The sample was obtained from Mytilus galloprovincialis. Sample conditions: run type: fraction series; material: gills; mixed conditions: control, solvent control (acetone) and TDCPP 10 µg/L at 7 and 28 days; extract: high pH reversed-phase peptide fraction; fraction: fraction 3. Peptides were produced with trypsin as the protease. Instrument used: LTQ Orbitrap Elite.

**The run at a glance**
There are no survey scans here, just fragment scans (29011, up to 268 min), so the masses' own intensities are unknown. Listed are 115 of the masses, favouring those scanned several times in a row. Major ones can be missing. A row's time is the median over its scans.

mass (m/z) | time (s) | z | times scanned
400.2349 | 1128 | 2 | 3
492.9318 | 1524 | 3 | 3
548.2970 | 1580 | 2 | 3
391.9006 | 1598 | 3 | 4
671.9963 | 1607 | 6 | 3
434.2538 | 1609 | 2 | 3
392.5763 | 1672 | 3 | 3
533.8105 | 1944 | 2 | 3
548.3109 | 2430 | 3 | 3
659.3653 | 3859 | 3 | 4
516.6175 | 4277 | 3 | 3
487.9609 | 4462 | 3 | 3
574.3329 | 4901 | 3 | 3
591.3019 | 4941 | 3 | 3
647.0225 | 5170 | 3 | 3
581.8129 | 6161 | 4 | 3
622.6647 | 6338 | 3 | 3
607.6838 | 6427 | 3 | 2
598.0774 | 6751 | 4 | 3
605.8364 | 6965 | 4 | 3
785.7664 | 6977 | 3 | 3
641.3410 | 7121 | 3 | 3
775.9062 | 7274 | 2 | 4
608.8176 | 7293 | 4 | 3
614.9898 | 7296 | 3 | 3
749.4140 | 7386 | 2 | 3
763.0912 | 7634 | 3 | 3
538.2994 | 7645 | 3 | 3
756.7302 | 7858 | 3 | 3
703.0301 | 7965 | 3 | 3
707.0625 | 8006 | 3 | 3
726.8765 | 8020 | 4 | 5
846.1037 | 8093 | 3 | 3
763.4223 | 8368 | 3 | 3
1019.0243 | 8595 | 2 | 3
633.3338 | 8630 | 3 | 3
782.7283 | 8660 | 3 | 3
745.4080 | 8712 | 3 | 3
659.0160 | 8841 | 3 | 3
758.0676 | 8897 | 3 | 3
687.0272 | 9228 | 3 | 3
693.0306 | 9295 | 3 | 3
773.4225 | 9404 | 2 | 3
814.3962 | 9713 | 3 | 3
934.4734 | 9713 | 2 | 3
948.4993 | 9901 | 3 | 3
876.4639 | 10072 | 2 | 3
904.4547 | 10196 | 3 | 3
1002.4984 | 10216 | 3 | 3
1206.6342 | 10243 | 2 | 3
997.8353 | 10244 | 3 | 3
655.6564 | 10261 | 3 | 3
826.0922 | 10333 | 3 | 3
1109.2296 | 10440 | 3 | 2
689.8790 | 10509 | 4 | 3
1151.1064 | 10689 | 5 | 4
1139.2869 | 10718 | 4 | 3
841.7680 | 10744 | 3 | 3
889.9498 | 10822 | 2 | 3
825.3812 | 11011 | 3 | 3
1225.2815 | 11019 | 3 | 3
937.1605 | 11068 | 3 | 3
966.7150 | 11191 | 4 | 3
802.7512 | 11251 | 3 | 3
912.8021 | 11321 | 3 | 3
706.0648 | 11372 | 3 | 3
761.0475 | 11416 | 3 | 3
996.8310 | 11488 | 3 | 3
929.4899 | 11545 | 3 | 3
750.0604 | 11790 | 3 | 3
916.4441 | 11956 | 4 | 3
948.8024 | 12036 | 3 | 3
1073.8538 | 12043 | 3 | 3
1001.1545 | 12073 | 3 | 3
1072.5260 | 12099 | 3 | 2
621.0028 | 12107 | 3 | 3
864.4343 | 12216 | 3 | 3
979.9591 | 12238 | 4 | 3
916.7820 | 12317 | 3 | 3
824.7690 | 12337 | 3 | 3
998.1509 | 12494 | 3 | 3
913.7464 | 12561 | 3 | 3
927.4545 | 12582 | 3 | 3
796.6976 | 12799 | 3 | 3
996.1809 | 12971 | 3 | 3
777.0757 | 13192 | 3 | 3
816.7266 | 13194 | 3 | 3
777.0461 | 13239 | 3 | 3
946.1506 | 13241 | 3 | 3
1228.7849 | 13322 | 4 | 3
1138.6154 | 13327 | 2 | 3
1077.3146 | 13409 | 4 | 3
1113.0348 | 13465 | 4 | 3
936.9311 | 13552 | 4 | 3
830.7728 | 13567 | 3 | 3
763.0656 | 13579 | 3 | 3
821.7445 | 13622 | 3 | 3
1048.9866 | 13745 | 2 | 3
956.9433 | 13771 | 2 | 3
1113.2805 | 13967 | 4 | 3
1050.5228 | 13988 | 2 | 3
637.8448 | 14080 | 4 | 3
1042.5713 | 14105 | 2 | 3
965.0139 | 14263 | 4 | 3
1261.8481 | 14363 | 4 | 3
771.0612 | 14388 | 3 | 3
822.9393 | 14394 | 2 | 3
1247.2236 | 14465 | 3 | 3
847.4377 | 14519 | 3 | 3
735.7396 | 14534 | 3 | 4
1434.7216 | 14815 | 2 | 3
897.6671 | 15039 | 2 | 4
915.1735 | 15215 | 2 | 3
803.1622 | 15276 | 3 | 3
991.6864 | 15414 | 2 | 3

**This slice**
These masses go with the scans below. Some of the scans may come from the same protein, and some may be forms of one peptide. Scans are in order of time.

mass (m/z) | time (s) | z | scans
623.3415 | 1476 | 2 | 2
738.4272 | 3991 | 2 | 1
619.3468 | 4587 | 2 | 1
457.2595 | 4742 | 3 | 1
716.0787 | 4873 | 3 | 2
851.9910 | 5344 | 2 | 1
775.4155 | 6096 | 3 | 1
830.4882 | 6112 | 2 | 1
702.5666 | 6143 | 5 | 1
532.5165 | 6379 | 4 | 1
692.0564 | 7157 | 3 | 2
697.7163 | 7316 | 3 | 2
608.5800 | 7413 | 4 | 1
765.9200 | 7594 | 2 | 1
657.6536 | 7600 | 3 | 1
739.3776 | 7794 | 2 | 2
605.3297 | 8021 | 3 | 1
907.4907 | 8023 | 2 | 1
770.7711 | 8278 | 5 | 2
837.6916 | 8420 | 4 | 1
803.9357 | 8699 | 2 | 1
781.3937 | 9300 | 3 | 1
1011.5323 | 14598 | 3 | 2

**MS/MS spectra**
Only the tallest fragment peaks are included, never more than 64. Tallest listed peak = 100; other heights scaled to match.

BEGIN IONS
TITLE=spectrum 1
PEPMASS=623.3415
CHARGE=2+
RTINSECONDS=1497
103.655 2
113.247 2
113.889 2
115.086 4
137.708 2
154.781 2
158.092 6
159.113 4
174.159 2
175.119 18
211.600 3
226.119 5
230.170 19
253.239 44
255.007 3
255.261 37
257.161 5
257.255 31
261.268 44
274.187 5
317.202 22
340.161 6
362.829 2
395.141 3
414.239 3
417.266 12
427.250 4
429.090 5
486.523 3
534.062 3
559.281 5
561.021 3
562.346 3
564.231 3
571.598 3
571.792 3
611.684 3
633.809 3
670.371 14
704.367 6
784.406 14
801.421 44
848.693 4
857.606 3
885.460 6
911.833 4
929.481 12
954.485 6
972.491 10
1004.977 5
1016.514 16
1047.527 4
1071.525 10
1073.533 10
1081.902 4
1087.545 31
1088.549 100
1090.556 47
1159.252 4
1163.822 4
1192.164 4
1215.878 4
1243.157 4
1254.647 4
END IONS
Candidate: [+229.1629]-SQPQNTSVR [99%]
Protein: Golgin subfamily B member 1 (MGAL_10B045670, A0A8B6HT29)
Explained peaks:
mz,ion
158.092,y1-NH3
175.119,y1
230.170,whole tag
257.161,y2-NH3
274.187,y2
317.202,b1
340.161,PQN internal
417.266,a2
427.250,b2-H2O
559.281,y5-NH3
670.371,b4
704.367,y6
801.421,y7
885.460,b6
929.481,y8
954.485,b7-H2O
972.491,b7

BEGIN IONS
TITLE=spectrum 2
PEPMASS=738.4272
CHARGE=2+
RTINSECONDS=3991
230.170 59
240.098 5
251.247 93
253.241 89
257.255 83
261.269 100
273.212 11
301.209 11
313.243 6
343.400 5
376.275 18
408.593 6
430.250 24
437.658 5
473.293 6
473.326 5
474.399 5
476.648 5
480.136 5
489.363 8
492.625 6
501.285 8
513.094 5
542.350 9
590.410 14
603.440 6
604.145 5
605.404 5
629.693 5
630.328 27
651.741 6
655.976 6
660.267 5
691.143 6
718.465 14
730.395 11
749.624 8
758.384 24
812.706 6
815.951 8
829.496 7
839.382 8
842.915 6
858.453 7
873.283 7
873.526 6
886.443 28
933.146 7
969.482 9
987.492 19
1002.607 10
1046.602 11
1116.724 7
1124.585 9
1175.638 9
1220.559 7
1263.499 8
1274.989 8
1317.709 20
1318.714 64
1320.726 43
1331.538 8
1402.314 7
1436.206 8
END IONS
Candidate: [+229.1629]-AEAEQQTLK[+229.1629] [99%]
Protein: Golgin subfamily B member 1 (MGAL_10B045670, A0A8B6HT29)
Explained peaks:
mz,ion
230.170,whole tag
273.212,a1
301.209,b1
376.275,y1
430.250,b2
473.293,a3
489.363,y2
501.285,b3
590.410,y3
630.328,b4
718.465,y4
730.395,a5
758.384,b5
829.496,y5-NH3
858.453,a6
886.443,b6
969.482,b7-H2O
987.492,b7
1046.602,y7
1175.638,y8

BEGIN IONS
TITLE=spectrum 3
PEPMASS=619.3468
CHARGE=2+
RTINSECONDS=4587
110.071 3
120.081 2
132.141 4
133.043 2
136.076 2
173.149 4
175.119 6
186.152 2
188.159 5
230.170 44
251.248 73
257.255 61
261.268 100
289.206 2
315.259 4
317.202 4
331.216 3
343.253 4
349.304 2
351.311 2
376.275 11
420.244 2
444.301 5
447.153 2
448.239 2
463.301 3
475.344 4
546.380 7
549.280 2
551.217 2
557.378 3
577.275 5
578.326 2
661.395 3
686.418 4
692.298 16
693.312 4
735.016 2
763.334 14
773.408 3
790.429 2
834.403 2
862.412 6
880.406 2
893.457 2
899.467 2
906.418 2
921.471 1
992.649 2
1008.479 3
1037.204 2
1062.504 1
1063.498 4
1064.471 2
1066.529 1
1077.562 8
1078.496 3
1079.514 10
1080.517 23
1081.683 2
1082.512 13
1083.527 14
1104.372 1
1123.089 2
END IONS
Candidate: [+229.1629]-SMEDAVK[+229.1629] [75%]
Protein: Poly [ADP-ribose] polymerase (MGAL_10B064142, A0A8B6HEG2), if the peptide is right
Explained peaks:
mz,ion
230.170,whole tag
289.206,a1
317.202,b1
376.275,y1
420.244,a2
448.239,b2
475.344,y2
546.380,y3
862.412,b6

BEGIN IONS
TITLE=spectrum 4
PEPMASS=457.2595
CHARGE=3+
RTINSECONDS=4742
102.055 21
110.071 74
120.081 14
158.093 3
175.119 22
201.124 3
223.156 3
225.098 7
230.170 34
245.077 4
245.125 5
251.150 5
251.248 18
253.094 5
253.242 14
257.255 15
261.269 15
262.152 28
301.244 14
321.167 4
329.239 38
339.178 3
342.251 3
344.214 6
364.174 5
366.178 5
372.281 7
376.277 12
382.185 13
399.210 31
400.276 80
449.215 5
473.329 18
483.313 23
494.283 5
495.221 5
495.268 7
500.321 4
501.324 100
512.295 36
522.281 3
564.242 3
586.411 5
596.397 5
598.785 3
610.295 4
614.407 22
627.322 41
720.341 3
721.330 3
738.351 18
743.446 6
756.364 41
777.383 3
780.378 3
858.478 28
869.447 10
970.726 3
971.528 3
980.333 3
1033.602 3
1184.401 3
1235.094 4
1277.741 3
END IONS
Candidate: [+229.1629]-VATIEDLHSR [99%]
Protein: Golgin subfamily B member 1 (MGAL_10B045670, A0A8B6HT29)
Explained peaks:
mz,ion
102.055,Imm-E
110.071,Imm-H
158.093,y1-NH3
175.119,y1
223.156,LH-CO internal
225.098,HS internal
230.170,whole tag
245.077,ED internal
245.125,y2-NH3
251.150,LH internal
262.152,y2
301.244,a1
329.239,b1
366.178,DLH internal
372.281,a2
382.185,y3-NH3
399.210,y3
400.276,b2
473.329,a3
483.313,b3-H2O
494.283,y4-H2O
495.221,EDLH internal
495.268,y4-NH3
501.324,b3
512.295,y4
586.411,a4
596.397,b4-H2O
610.295,y5-NH3
614.407,b4
627.322,y5
738.351,y6-H2O
743.446,b5
756.364,y6
858.478,b6
869.447,y7

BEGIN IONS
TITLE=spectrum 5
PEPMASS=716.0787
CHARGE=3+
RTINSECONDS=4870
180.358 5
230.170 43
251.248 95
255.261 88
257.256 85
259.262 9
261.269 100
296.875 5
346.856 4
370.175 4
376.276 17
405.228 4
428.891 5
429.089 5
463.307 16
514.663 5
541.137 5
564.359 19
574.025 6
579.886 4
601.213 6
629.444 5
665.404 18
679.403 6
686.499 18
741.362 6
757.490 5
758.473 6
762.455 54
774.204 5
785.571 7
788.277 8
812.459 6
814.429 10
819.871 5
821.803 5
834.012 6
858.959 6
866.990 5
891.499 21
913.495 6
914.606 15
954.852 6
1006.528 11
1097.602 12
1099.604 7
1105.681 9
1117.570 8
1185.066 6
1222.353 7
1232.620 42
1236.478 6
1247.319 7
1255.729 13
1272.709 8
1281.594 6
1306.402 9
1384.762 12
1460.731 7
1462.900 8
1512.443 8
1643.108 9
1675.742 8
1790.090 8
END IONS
Candidate: [+229.1629]-VK[+229.1629]VEPEDEPTTSK[+229.1629] [99%]
Protein: Poly [ADP-ribose] polymerase (MGAL_10B064142, A0A8B6HEG2)
Explained peaks:
mz,ion
230.170,whole tag
376.276,y1
463.307,y2
564.359,y3
665.404,y4
686.499,b2
762.455,y5
785.571,b3
891.499,y6
914.606,b4
1006.528,y7
1232.620,y9
1255.729,b7
1384.762,b8
1460.731,y11

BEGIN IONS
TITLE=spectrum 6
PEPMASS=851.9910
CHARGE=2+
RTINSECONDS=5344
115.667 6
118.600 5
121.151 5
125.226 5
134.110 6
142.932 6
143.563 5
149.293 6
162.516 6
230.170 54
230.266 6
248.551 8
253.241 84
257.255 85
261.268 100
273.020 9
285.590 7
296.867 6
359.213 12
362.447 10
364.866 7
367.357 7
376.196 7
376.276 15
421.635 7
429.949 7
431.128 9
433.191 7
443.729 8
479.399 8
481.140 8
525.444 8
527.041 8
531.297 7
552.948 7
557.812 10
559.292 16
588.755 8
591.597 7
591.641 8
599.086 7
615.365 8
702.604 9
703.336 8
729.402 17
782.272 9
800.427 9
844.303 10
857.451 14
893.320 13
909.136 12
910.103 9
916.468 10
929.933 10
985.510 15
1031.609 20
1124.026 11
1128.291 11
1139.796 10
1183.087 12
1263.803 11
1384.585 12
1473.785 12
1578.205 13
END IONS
Candidate: [+229.1629]-EAEIGAGQQTIK[+229.1629] [90%]
Protein: Golgin subfamily B member 1 (MGAL_10B045670, A0A8B6HT29)
Explained peaks:
mz,ion
230.170,whole tag
359.213,b1
376.276,y1
531.297,a3
559.292,b3
729.402,b5
800.427,b6
857.451,b7
985.510,b8
1031.609,y8

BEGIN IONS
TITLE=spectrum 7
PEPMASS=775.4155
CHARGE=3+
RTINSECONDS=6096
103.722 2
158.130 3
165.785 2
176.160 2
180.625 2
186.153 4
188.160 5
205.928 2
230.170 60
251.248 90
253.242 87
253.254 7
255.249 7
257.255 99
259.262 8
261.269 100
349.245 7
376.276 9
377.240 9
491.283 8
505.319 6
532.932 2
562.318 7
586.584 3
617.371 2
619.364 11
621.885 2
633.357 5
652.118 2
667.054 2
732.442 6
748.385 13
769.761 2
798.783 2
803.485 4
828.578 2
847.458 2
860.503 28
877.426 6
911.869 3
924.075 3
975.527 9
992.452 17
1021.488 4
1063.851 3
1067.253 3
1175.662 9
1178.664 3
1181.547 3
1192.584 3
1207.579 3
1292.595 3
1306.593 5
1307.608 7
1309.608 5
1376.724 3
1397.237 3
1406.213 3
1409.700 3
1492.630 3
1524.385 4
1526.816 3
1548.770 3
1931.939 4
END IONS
Candidate: [+229.1629]-FNAADEDK[+229.1629]DGALNEK[+229.1629] [99%]
Protein: Reticulocalbin-3 (MGAL_10B027368, A0A8B6F3F2)
Explained peaks:
mz,ion
230.170,whole tag
349.245,a1
376.276,y1
377.240,b1
491.283,b2
505.319,y2
562.318,b3
619.364,y3
633.357,b4
732.442,y4
748.385,b5
803.485,y5
860.503,y6
877.426,b6
975.527,y7
992.452,b7
1931.939,b14-NH3

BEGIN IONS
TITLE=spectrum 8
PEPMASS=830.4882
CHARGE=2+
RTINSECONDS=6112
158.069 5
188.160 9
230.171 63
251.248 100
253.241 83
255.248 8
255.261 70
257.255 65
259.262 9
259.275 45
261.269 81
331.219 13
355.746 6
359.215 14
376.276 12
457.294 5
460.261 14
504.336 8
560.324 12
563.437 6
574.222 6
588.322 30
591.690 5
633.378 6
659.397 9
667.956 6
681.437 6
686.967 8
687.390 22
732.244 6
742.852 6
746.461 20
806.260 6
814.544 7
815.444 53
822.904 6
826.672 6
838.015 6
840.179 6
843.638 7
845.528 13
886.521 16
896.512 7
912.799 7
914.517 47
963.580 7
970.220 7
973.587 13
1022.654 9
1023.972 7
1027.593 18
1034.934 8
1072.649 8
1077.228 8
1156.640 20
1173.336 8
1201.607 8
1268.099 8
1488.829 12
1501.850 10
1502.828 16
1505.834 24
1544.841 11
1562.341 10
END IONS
Candidate: [+229.1629]-ETQVQVLEQK[+229.1629] [99%]
Protein: Golgin subfamily B member 1 (MGAL_10B045670, A0A8B6HT29)
Explained peaks:
mz,ion
230.171,whole tag
331.219,a1
359.215,b1
376.276,y1
460.261,b2
504.336,y2
560.324,a3
588.322,b3
633.378,y3
659.397,a4
687.390,b4
746.461,y4
815.444,b5
845.528,y5
886.521,a6
896.512,b6-H2O
914.517,b6
973.587,y6
1027.593,b7
1072.649,y7
1156.640,b8

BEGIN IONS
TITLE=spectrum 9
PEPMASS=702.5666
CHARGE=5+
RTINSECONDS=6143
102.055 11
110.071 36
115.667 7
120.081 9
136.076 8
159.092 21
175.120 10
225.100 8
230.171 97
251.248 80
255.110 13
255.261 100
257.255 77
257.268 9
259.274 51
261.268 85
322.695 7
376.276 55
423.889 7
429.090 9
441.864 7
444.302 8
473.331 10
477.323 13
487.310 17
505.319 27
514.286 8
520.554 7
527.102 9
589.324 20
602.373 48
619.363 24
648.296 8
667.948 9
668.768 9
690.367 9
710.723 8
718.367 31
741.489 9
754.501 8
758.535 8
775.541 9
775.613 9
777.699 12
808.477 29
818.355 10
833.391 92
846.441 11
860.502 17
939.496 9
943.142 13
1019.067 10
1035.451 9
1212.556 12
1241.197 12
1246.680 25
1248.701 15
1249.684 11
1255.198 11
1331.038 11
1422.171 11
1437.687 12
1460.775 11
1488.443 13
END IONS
Against scan 7, this peptide measures about 1184.57 Da heavier. The peaks in common include that scan's y1, y2, y3 and y6.
Candidate: [+229.1629]-MVEEDHSK[+229.1629]FNAADEDK[+229.1629]DGALNEK[+229.1629] [90%]
Protein: Reticulocalbin-3 (MGAL_10B027368, A0A8B6F3F2)
Explained peaks:
mz,ion
102.055,Imm-E
110.071,Imm-H
120.081,Imm-F
230.171,whole tag
376.276,y1
487.310,y2-H2O
505.319,y2
589.324,b3
619.363,y3
690.367,a4
718.367,b4
833.391,b5
846.441,y11++
860.502,y6

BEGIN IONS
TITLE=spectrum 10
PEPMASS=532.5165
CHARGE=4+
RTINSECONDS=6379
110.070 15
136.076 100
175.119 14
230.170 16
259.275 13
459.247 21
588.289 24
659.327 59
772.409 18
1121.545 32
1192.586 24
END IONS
Candidate: [+229.1629]-RAQEEYDAYIAEHFR [99%]
Protein: Enkurin (Enkurin, N0E3X2)
Explained peaks:
mz,ion
110.070,Imm-H
136.076,Imm-Y
175.119,y1
230.170,whole tag
459.247,y3
588.289,y4
659.327,y5
772.409,y6
1121.545,b7
1192.586,b8

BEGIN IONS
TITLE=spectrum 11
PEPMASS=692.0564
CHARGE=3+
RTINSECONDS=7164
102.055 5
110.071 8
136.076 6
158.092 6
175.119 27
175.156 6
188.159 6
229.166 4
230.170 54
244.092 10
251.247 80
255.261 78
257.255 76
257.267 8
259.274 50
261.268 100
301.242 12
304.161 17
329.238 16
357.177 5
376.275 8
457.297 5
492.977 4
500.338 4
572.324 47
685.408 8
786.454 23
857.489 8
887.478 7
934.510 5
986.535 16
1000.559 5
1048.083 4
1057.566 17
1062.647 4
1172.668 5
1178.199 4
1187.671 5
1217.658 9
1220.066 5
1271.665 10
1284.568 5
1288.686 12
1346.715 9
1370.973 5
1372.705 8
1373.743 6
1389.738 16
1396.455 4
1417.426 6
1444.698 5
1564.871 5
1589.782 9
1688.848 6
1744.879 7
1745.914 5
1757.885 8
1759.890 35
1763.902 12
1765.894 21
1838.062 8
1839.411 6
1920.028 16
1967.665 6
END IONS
Candidate: [+229.1629]-VQDLTAEALK[+229.1629]NEER [99%]
Protein: Golgin subfamily B member 1 (MGAL_10B045670, A0A8B6HT29)
Explained peaks:
mz,ion
102.055,Imm-E
158.092,y1-NH3
175.119,y1
230.170,whole tag
301.242,a1
304.161,y2
329.238,b1
357.177,QDL internal
457.297,b2
572.324,b3
685.408,b4
786.454,b5
857.489,b6
887.478,y5-NH3
986.535,b7
1000.559,y6-NH3
1057.566,b8
1217.658,y8
1271.665,y9-NH3
1389.738,y10
1745.914,y13

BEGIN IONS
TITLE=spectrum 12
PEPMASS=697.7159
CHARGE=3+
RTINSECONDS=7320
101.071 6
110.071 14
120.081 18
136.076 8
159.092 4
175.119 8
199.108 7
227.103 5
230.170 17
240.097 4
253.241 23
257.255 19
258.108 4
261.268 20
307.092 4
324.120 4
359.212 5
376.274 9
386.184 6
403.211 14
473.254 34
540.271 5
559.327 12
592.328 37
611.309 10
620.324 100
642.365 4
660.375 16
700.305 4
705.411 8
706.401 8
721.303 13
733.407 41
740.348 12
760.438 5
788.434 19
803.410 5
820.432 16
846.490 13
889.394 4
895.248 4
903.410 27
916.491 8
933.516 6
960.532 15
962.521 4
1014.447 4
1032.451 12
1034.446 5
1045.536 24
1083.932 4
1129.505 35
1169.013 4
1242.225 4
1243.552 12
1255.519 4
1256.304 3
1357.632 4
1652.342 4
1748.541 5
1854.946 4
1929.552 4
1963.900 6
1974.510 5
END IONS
Candidate: [+229.1629]-LSETQQELLNSQDK[+229.1629] [99%]
Protein: Golgin subfamily B member 1 (MGAL_10B045670, A0A8B6HT29)
Explained peaks:
mz,ion
101.071,Imm-Q
230.170,whole tag
376.274,y1
559.327,b3
642.365,b4-H2O
660.375,b4
760.438,a5
788.434,b5
803.410,y5-NH3
820.432,y5
916.491,b6
933.516,y6
1045.536,b7

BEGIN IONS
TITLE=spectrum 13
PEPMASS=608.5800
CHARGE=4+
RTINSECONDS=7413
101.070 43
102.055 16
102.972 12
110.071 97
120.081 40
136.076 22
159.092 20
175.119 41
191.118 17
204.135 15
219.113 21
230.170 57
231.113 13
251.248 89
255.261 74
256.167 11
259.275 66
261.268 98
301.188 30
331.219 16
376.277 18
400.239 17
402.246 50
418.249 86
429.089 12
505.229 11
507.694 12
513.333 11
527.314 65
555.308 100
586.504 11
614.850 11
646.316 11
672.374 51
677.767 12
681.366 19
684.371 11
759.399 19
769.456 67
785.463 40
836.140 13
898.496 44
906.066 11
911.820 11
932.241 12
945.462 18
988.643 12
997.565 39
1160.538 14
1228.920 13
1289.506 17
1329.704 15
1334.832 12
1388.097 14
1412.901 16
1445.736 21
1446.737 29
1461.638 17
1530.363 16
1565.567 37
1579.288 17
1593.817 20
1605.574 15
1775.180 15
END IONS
Candidate: [+229.1629]-TSHQFDEIQK[+229.1629]LEDQVR [99%]
Protein: Golgin subfamily B member 1 (MGAL_10B045670, A0A8B6HT29)
Explained peaks:
mz,ion
101.070,Imm-Q
102.055,Imm-E
110.071,Imm-H
120.081,Imm-F
175.119,y1
230.170,whole tag
331.219,b1
400.239,b2-H2O
402.246,y3
418.249,b2
505.229,FDEI internal
527.314,a3
555.308,b3
646.316,y5
759.399,y6
945.462,b6

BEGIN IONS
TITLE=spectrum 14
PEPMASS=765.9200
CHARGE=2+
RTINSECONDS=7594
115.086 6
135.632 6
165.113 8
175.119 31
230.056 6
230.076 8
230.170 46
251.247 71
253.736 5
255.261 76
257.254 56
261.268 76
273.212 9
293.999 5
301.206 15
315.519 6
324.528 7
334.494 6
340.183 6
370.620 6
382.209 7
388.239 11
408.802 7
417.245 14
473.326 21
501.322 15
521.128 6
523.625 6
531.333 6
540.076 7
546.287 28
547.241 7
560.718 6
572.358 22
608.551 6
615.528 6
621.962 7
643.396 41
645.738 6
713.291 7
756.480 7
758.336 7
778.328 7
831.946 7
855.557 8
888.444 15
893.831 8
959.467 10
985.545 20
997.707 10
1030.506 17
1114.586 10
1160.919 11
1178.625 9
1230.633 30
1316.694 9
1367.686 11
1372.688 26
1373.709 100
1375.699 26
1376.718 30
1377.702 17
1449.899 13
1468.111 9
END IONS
Candidate: [+229.1629]-ASIAALNDELER [99%]
Protein: Golgin subfamily B member 1 (MGAL_10B045670, A0A8B6HT29)
Explained peaks:
mz,ion
175.119,y1
230.170,whole tag
273.212,a1
301.206,b1
388.239,b2
417.245,y3
473.326,a3
501.322,b3
546.287,y4
572.358,b4
643.396,b5
756.480,b6
758.336,y6-NH3
888.444,y7
959.467,y8
985.545,b8
1030.506,y9
1114.586,b9
1230.633,y11

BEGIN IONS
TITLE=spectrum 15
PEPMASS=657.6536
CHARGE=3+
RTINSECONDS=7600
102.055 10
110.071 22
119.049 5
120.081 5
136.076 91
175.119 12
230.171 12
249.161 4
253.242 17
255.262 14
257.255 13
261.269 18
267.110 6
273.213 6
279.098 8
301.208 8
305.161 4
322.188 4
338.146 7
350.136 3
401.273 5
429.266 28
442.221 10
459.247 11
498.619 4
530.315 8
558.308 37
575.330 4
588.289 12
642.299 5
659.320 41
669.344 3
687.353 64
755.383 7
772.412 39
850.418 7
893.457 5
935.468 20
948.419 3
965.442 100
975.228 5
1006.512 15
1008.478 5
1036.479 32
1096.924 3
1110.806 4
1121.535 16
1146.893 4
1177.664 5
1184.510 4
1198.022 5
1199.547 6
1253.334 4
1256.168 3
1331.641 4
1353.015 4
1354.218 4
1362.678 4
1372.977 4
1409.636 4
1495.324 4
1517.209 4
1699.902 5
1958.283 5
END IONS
Compared with scan 10, this peptide measures about 156.10 Da lighter. Recurring here: scan 10's y1, y3, y4, y5 and y6. Moved by the same mass: that scan's b7 to 965.442 (b6 here), b8 to 1036.479 (b7 here).
Candidate: [+229.1629]-AQEEYDAYIAEHFR [99%]
Protein: Enkurin (Enkurin, N0E3X2)
Explained peaks:
mz,ion
102.055,Imm-E
110.071,Imm-H
120.081,Imm-F
136.076,Imm-Y
175.119,y1
230.171,whole tag
267.110,EH internal
273.213,a1
279.098,YD internal
301.208,b1
305.161,y2-NH3
322.188,y2
338.146,AEH internal
350.136,YDA internal
401.273,a2
429.266,b2
442.221,y3-NH3
459.247,y3
530.315,a3
558.308,b3
588.289,y4
642.299,y5-NH3
659.320,y5
669.344,b4-H2O
687.353,b4
755.383,y6-NH3
772.412,y6
850.418,b5
935.468,y7
948.419,b6-NH3
965.442,b6
1006.512,y8
1008.478,a7
1036.479,b7
1121.535,y9
1199.547,b8

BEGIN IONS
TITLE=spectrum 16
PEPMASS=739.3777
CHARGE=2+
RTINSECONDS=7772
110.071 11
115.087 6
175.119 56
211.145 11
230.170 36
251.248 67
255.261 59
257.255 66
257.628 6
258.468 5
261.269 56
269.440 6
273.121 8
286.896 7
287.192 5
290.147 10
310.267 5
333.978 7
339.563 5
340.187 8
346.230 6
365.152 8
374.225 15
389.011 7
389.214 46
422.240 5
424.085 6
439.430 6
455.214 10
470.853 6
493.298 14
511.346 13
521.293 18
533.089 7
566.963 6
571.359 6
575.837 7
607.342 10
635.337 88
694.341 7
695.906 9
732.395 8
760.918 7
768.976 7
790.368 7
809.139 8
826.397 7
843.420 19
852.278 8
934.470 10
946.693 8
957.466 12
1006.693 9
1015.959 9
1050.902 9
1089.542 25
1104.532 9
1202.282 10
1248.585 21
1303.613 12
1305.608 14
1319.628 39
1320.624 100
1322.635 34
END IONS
Candidate: [+229.1629]-GSFNPLEDVDR [99%]
Protein: Endoplasmic reticulum-Golgi intermediate compartment protein 1 (MGAL_10B013827, A0A8B6EGY2)
Explained peaks:
mz,ion
175.119,y1
230.170,whole tag
273.121,y2-NH3
287.192,b1
290.147,y2
340.187,PLE internal
346.230,a2
374.225,b2
389.214,y3
455.214,PLED internal
493.298,a3
521.293,b3
607.342,a4
635.337,b4
732.395,b5
826.397,y7-NH3
843.420,y7
957.466,y8
1089.542,b8
1104.532,y9

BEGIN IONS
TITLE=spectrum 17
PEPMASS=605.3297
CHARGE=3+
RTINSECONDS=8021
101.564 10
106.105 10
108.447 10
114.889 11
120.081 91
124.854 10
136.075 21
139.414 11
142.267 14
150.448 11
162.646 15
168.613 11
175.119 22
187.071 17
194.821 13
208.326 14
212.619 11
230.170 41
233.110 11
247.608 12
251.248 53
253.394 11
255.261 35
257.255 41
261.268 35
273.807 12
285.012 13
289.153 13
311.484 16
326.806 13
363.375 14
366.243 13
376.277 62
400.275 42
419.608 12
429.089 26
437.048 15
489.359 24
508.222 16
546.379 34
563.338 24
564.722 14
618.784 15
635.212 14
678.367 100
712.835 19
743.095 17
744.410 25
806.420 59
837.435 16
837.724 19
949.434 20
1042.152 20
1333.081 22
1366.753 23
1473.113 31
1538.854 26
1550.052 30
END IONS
Candidate: [+229.1629]-AVYDQFGEEGLK[+229.1629] [99%]
Protein: DnaJ homolog subfamily B member 13 (MGAL_10B056970, A0A8B6DBX9)
Explained peaks:
mz,ion
120.081,Imm-F
136.075,Imm-Y
230.170,whole tag
376.277,y1
400.275,b2
489.359,y2
546.379,y3
563.338,b3
678.367,b4
806.420,b5

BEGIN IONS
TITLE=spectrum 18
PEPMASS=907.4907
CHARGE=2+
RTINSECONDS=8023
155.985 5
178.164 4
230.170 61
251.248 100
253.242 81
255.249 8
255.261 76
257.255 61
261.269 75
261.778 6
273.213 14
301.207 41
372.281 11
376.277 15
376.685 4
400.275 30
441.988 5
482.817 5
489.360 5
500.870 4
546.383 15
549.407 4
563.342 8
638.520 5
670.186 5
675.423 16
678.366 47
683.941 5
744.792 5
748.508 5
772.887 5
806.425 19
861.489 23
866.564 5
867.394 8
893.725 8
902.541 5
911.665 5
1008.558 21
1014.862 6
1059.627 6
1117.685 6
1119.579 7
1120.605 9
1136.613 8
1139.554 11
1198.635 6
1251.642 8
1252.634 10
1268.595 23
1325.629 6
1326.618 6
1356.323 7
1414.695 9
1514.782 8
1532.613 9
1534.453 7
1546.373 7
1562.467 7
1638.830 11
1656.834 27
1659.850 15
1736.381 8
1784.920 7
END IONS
The same neutral mass as scan 17, at another charge and at about the same time. Recurring here: scan 17's b2, b3, b4, b5, y1, y2 and y3.
Candidate: [+229.1629]-AVYDQFGEEGLK[+229.1629] [99%]
Protein: DnaJ homolog subfamily B member 13 (MGAL_10B056970, A0A8B6DBX9)
Explained peaks:
mz,ion
230.170,whole tag
273.213,a1
301.207,b1
372.281,a2
376.277,y1
400.275,b2
489.360,y2
546.383,y3
563.342,b3
675.423,y4
678.366,b4
806.425,b5
861.489,y6
1008.558,y7
1119.579,y8-NH3
1136.613,y8
1139.554,b8
1251.642,y9
1268.595,b9
1325.629,b10
1414.695,y10

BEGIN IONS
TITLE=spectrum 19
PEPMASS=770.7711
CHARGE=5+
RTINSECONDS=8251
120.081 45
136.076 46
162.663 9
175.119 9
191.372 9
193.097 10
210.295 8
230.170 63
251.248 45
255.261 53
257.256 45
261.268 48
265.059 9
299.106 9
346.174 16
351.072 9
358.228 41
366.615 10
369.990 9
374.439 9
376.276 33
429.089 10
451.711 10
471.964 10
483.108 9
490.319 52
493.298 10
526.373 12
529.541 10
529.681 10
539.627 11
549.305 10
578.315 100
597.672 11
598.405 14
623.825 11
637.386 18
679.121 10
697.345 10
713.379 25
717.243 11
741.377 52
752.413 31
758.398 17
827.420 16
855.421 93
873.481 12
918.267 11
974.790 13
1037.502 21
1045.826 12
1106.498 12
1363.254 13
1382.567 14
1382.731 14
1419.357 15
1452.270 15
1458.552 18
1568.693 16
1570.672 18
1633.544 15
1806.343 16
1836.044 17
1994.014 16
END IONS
Candidate: [+229.1629]-QYGYNPEDMEDFK[+229.1629]HRDQEDLEDFNK[+229.1629] [90%]
Protein: Reticulocalbin-3 (MGAL_10B027368, A0A8B6F3F2)
Explained peaks:
mz,ion
120.081,Imm-F
136.076,Imm-Y
230.170,whole tag
358.228,b1
376.276,y1
490.319,y2
493.298,a2
578.315,b3
637.386,y3
713.379,a4
717.243,PEDMED internal
741.377,b4
752.413,y4
827.420,a5
855.421,b5

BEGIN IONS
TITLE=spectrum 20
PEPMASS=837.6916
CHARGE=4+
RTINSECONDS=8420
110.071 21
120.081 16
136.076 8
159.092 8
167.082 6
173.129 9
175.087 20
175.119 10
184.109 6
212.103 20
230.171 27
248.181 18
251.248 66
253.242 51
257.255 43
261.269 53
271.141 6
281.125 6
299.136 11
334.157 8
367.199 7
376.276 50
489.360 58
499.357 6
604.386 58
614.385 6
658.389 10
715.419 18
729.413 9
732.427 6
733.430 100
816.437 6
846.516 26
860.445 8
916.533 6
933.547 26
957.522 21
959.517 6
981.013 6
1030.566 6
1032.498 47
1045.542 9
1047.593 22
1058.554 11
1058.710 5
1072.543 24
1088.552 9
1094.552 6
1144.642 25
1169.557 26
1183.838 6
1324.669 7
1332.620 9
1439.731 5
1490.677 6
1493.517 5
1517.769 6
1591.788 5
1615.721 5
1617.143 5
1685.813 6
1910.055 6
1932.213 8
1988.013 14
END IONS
Candidate: [+229.1629]-IRDDLDDK[+229.1629]SDDLEQSPNSLEDLK[+229.1629] [99%]
Protein: Dynein heavy chain, axonemal (MGAL_10B085379, A0A8B6GIW3)
Explained peaks:
mz,ion
184.109,PN-CO internal
212.103,PN internal
230.171,whole tag
281.125,SPN-H2O internal
299.136,SPN internal
376.276,y1
489.360,y2
499.357,b2
604.386,y3
614.385,b3
715.419,y4-H2O
729.413,b4
733.430,y4
816.437,b10++
846.516,y5
933.547,y6
957.522,b6
1030.566,y7-NH3
1047.593,y7
1072.543,b7
1144.642,y8

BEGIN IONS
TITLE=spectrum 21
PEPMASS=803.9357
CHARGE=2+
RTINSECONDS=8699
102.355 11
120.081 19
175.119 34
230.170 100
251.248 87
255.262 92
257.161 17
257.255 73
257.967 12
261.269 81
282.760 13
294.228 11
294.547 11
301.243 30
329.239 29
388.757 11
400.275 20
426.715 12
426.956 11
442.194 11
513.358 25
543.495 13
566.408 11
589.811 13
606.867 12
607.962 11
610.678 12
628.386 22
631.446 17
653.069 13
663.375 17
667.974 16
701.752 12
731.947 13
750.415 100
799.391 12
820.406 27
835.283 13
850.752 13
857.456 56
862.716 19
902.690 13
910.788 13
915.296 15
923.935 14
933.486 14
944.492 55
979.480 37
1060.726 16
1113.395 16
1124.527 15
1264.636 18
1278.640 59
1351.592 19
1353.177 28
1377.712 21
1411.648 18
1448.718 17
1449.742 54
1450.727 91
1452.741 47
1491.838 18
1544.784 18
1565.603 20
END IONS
Candidate: [+229.1629]-VAIDNDSLEFVR [99%]
Protein: Iron-sulfur cluster assembly 2 homolog, mitochondrial (MGAL_10B065173, A0A8B6FSS7)
Explained peaks:
mz,ion
120.081,Imm-F
175.119,y1
230.170,whole tag
257.161,y2-NH3
301.243,a1
329.239,b1
400.275,b2
513.358,b3
628.386,b4
663.375,y5
750.415,y6
857.456,b6
944.492,b7
979.480,y8
1278.640,y11

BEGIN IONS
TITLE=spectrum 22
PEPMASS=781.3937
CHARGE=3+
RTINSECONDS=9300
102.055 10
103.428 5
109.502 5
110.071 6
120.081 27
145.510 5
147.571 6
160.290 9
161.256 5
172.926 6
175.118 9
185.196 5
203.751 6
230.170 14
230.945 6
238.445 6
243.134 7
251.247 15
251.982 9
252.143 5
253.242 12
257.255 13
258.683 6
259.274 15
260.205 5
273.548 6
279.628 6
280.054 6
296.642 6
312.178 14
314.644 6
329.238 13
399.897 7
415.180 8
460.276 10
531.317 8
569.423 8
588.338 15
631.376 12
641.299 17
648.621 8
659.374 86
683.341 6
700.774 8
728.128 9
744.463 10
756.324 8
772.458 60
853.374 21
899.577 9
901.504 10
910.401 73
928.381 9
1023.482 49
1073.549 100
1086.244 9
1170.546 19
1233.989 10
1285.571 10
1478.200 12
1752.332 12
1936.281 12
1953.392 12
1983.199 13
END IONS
Candidate: [+229.1629]-VMAGALEGDVFLGPDAEEHR [99%]
Protein: Centractin (MGAL_10B091562, A0A8B6FXI7)
Explained peaks:
mz,ion
102.055,Imm-E
110.071,Imm-H
120.081,Imm-F
175.118,y1
230.170,whole tag
243.134,LE internal
312.178,y2
329.238,b1
415.180,LEGD internal
460.276,b2
531.317,b3
588.338,b4
631.376,a5
641.299,y5
659.374,b5
744.463,a6
756.324,y6
772.458,b6
853.374,y7
901.504,b7
910.401,y8
1023.482,y9
1073.549,b9
1170.546,y10

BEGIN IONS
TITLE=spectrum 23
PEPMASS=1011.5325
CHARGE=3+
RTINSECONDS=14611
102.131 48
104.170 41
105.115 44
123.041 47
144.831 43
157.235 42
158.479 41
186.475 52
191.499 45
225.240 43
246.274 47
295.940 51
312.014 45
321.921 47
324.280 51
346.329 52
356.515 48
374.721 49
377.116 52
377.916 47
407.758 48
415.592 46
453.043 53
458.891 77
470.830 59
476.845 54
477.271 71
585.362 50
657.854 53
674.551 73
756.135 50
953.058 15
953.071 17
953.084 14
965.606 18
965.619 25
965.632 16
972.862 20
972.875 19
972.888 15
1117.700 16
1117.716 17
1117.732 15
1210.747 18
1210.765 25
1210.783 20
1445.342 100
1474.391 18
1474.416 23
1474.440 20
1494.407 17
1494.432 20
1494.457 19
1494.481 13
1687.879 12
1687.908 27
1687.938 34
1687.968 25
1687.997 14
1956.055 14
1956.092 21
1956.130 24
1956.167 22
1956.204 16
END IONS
Candidate: no confident match

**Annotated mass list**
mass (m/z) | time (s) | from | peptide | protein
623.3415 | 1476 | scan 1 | [+229.1629]-SQPQNTSVR | Golgin subfamily B member 1 (A0A8B6HT29)
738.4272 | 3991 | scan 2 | [+229.1629]-AEAEQQTLK[+229.1629] | Golgin subfamily B member 1 (A0A8B6HT29)
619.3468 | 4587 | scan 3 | [+229.1629]-SMEDAVK[+229.1629] (uncertain) | Poly [ADP-ribose] polymerase (A0A8B6HEG2), if the peptide is right
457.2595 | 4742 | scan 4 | [+229.1629]-VATIEDLHSR | Golgin subfamily B member 1 (A0A8B6HT29)
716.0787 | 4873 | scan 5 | [+229.1629]-VK[+229.1629]VEPEDEPTTSK[+229.1629] | Poly [ADP-ribose] polymerase (A0A8B6HEG2)
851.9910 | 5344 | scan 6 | [+229.1629]-EAEIGAGQQTIK[+229.1629] | Golgin subfamily B member 1 (A0A8B6HT29)
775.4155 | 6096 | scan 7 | [+229.1629]-FNAADEDK[+229.1629]DGALNEK[+229.1629] | Reticulocalbin-3 (A0A8B6F3F2)
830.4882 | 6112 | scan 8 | [+229.1629]-ETQVQVLEQK[+229.1629] | Golgin subfamily B member 1 (A0A8B6HT29)
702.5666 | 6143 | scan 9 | [+229.1629]-MVEEDHSK[+229.1629]FNAADEDK[+229.1629]DGALNEK[+229.1629] | Reticulocalbin-3 (A0A8B6F3F2)
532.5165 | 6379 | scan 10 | [+229.1629]-RAQEEYDAYIAEHFR | Enkurin
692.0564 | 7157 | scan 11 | [+229.1629]-VQDLTAEALK[+229.1629]NEER | Golgin subfamily B member 1 (A0A8B6HT29)
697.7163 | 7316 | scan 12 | [+229.1629]-LSETQQELLNSQDK[+229.1629] | Golgin subfamily B member 1 (A0A8B6HT29)
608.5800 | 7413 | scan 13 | [+229.1629]-TSHQFDEIQK[+229.1629]LEDQVR | Golgin subfamily B member 1 (A0A8B6HT29)
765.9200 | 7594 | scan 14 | [+229.1629]-ASIAALNDELER | Golgin subfamily B member 1 (A0A8B6HT29)
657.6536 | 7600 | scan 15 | [+229.1629]-AQEEYDAYIAEHFR | Enkurin
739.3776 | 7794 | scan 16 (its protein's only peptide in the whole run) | [+229.1629]-GSFNPLEDVDR | Endoplasmic reticulum-Golgi intermediate compartment protein 1 (A0A8B6EGY2) (rests on one peptide)
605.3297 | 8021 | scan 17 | [+229.1629]-AVYDQFGEEGLK[+229.1629] | DnaJ homolog subfamily B member 13 (A0A8B6DBX9)
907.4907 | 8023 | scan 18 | [+229.1629]-AVYDQFGEEGLK[+229.1629] | DnaJ homolog subfamily B member 13 (A0A8B6DBX9)
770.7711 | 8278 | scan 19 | [+229.1629]-QYGYNPEDMEDFK[+229.1629]HRDQEDLEDFNK[+229.1629] | Reticulocalbin-3 (A0A8B6F3F2)
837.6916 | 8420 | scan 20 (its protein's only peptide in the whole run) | [+229.1629]-IRDDLDDK[+229.1629]SDDLEQSPNSLEDLK[+229.1629] | Dynein heavy chain, axonemal (A0A8B6GIW3) (rests on one peptide)
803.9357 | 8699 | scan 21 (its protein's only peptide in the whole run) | [+229.1629]-VAIDNDSLEFVR | Iron-sulfur cluster assembly 2 homolog, mitochondrial (A0A8B6FSS7) (rests on one peptide)
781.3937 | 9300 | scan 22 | [+229.1629]-VMAGALEGDVFLGPDAEEHR | Centractin (A0A8B6FXI7)
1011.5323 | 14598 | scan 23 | unknown | -

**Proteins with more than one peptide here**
- Scans 1, 2, 4, 6, 8, 11, 12, 13 and 14: 9 peptides of Golgin subfamily B member 1 (MGAL_10B045670, A0A8B6HT29). These scans cover residues 222-230, 299-310, 491-499, 836-851, 1175-1196, 1355-1368, 1926-1939 and 2123-2132 of its 2251 residues.
- Scans 7, 9 and 19: 3 peptides of Reticulocalbin-3 (MGAL_10B027368, A0A8B6F3F2). These scans cover residues 142-189 of its 323 residues.
- Scans 10 and 15: 2 peptides of Enkurin (Enkurin, N0E3X2). These scans cover residues 169-183 of its 256 residues.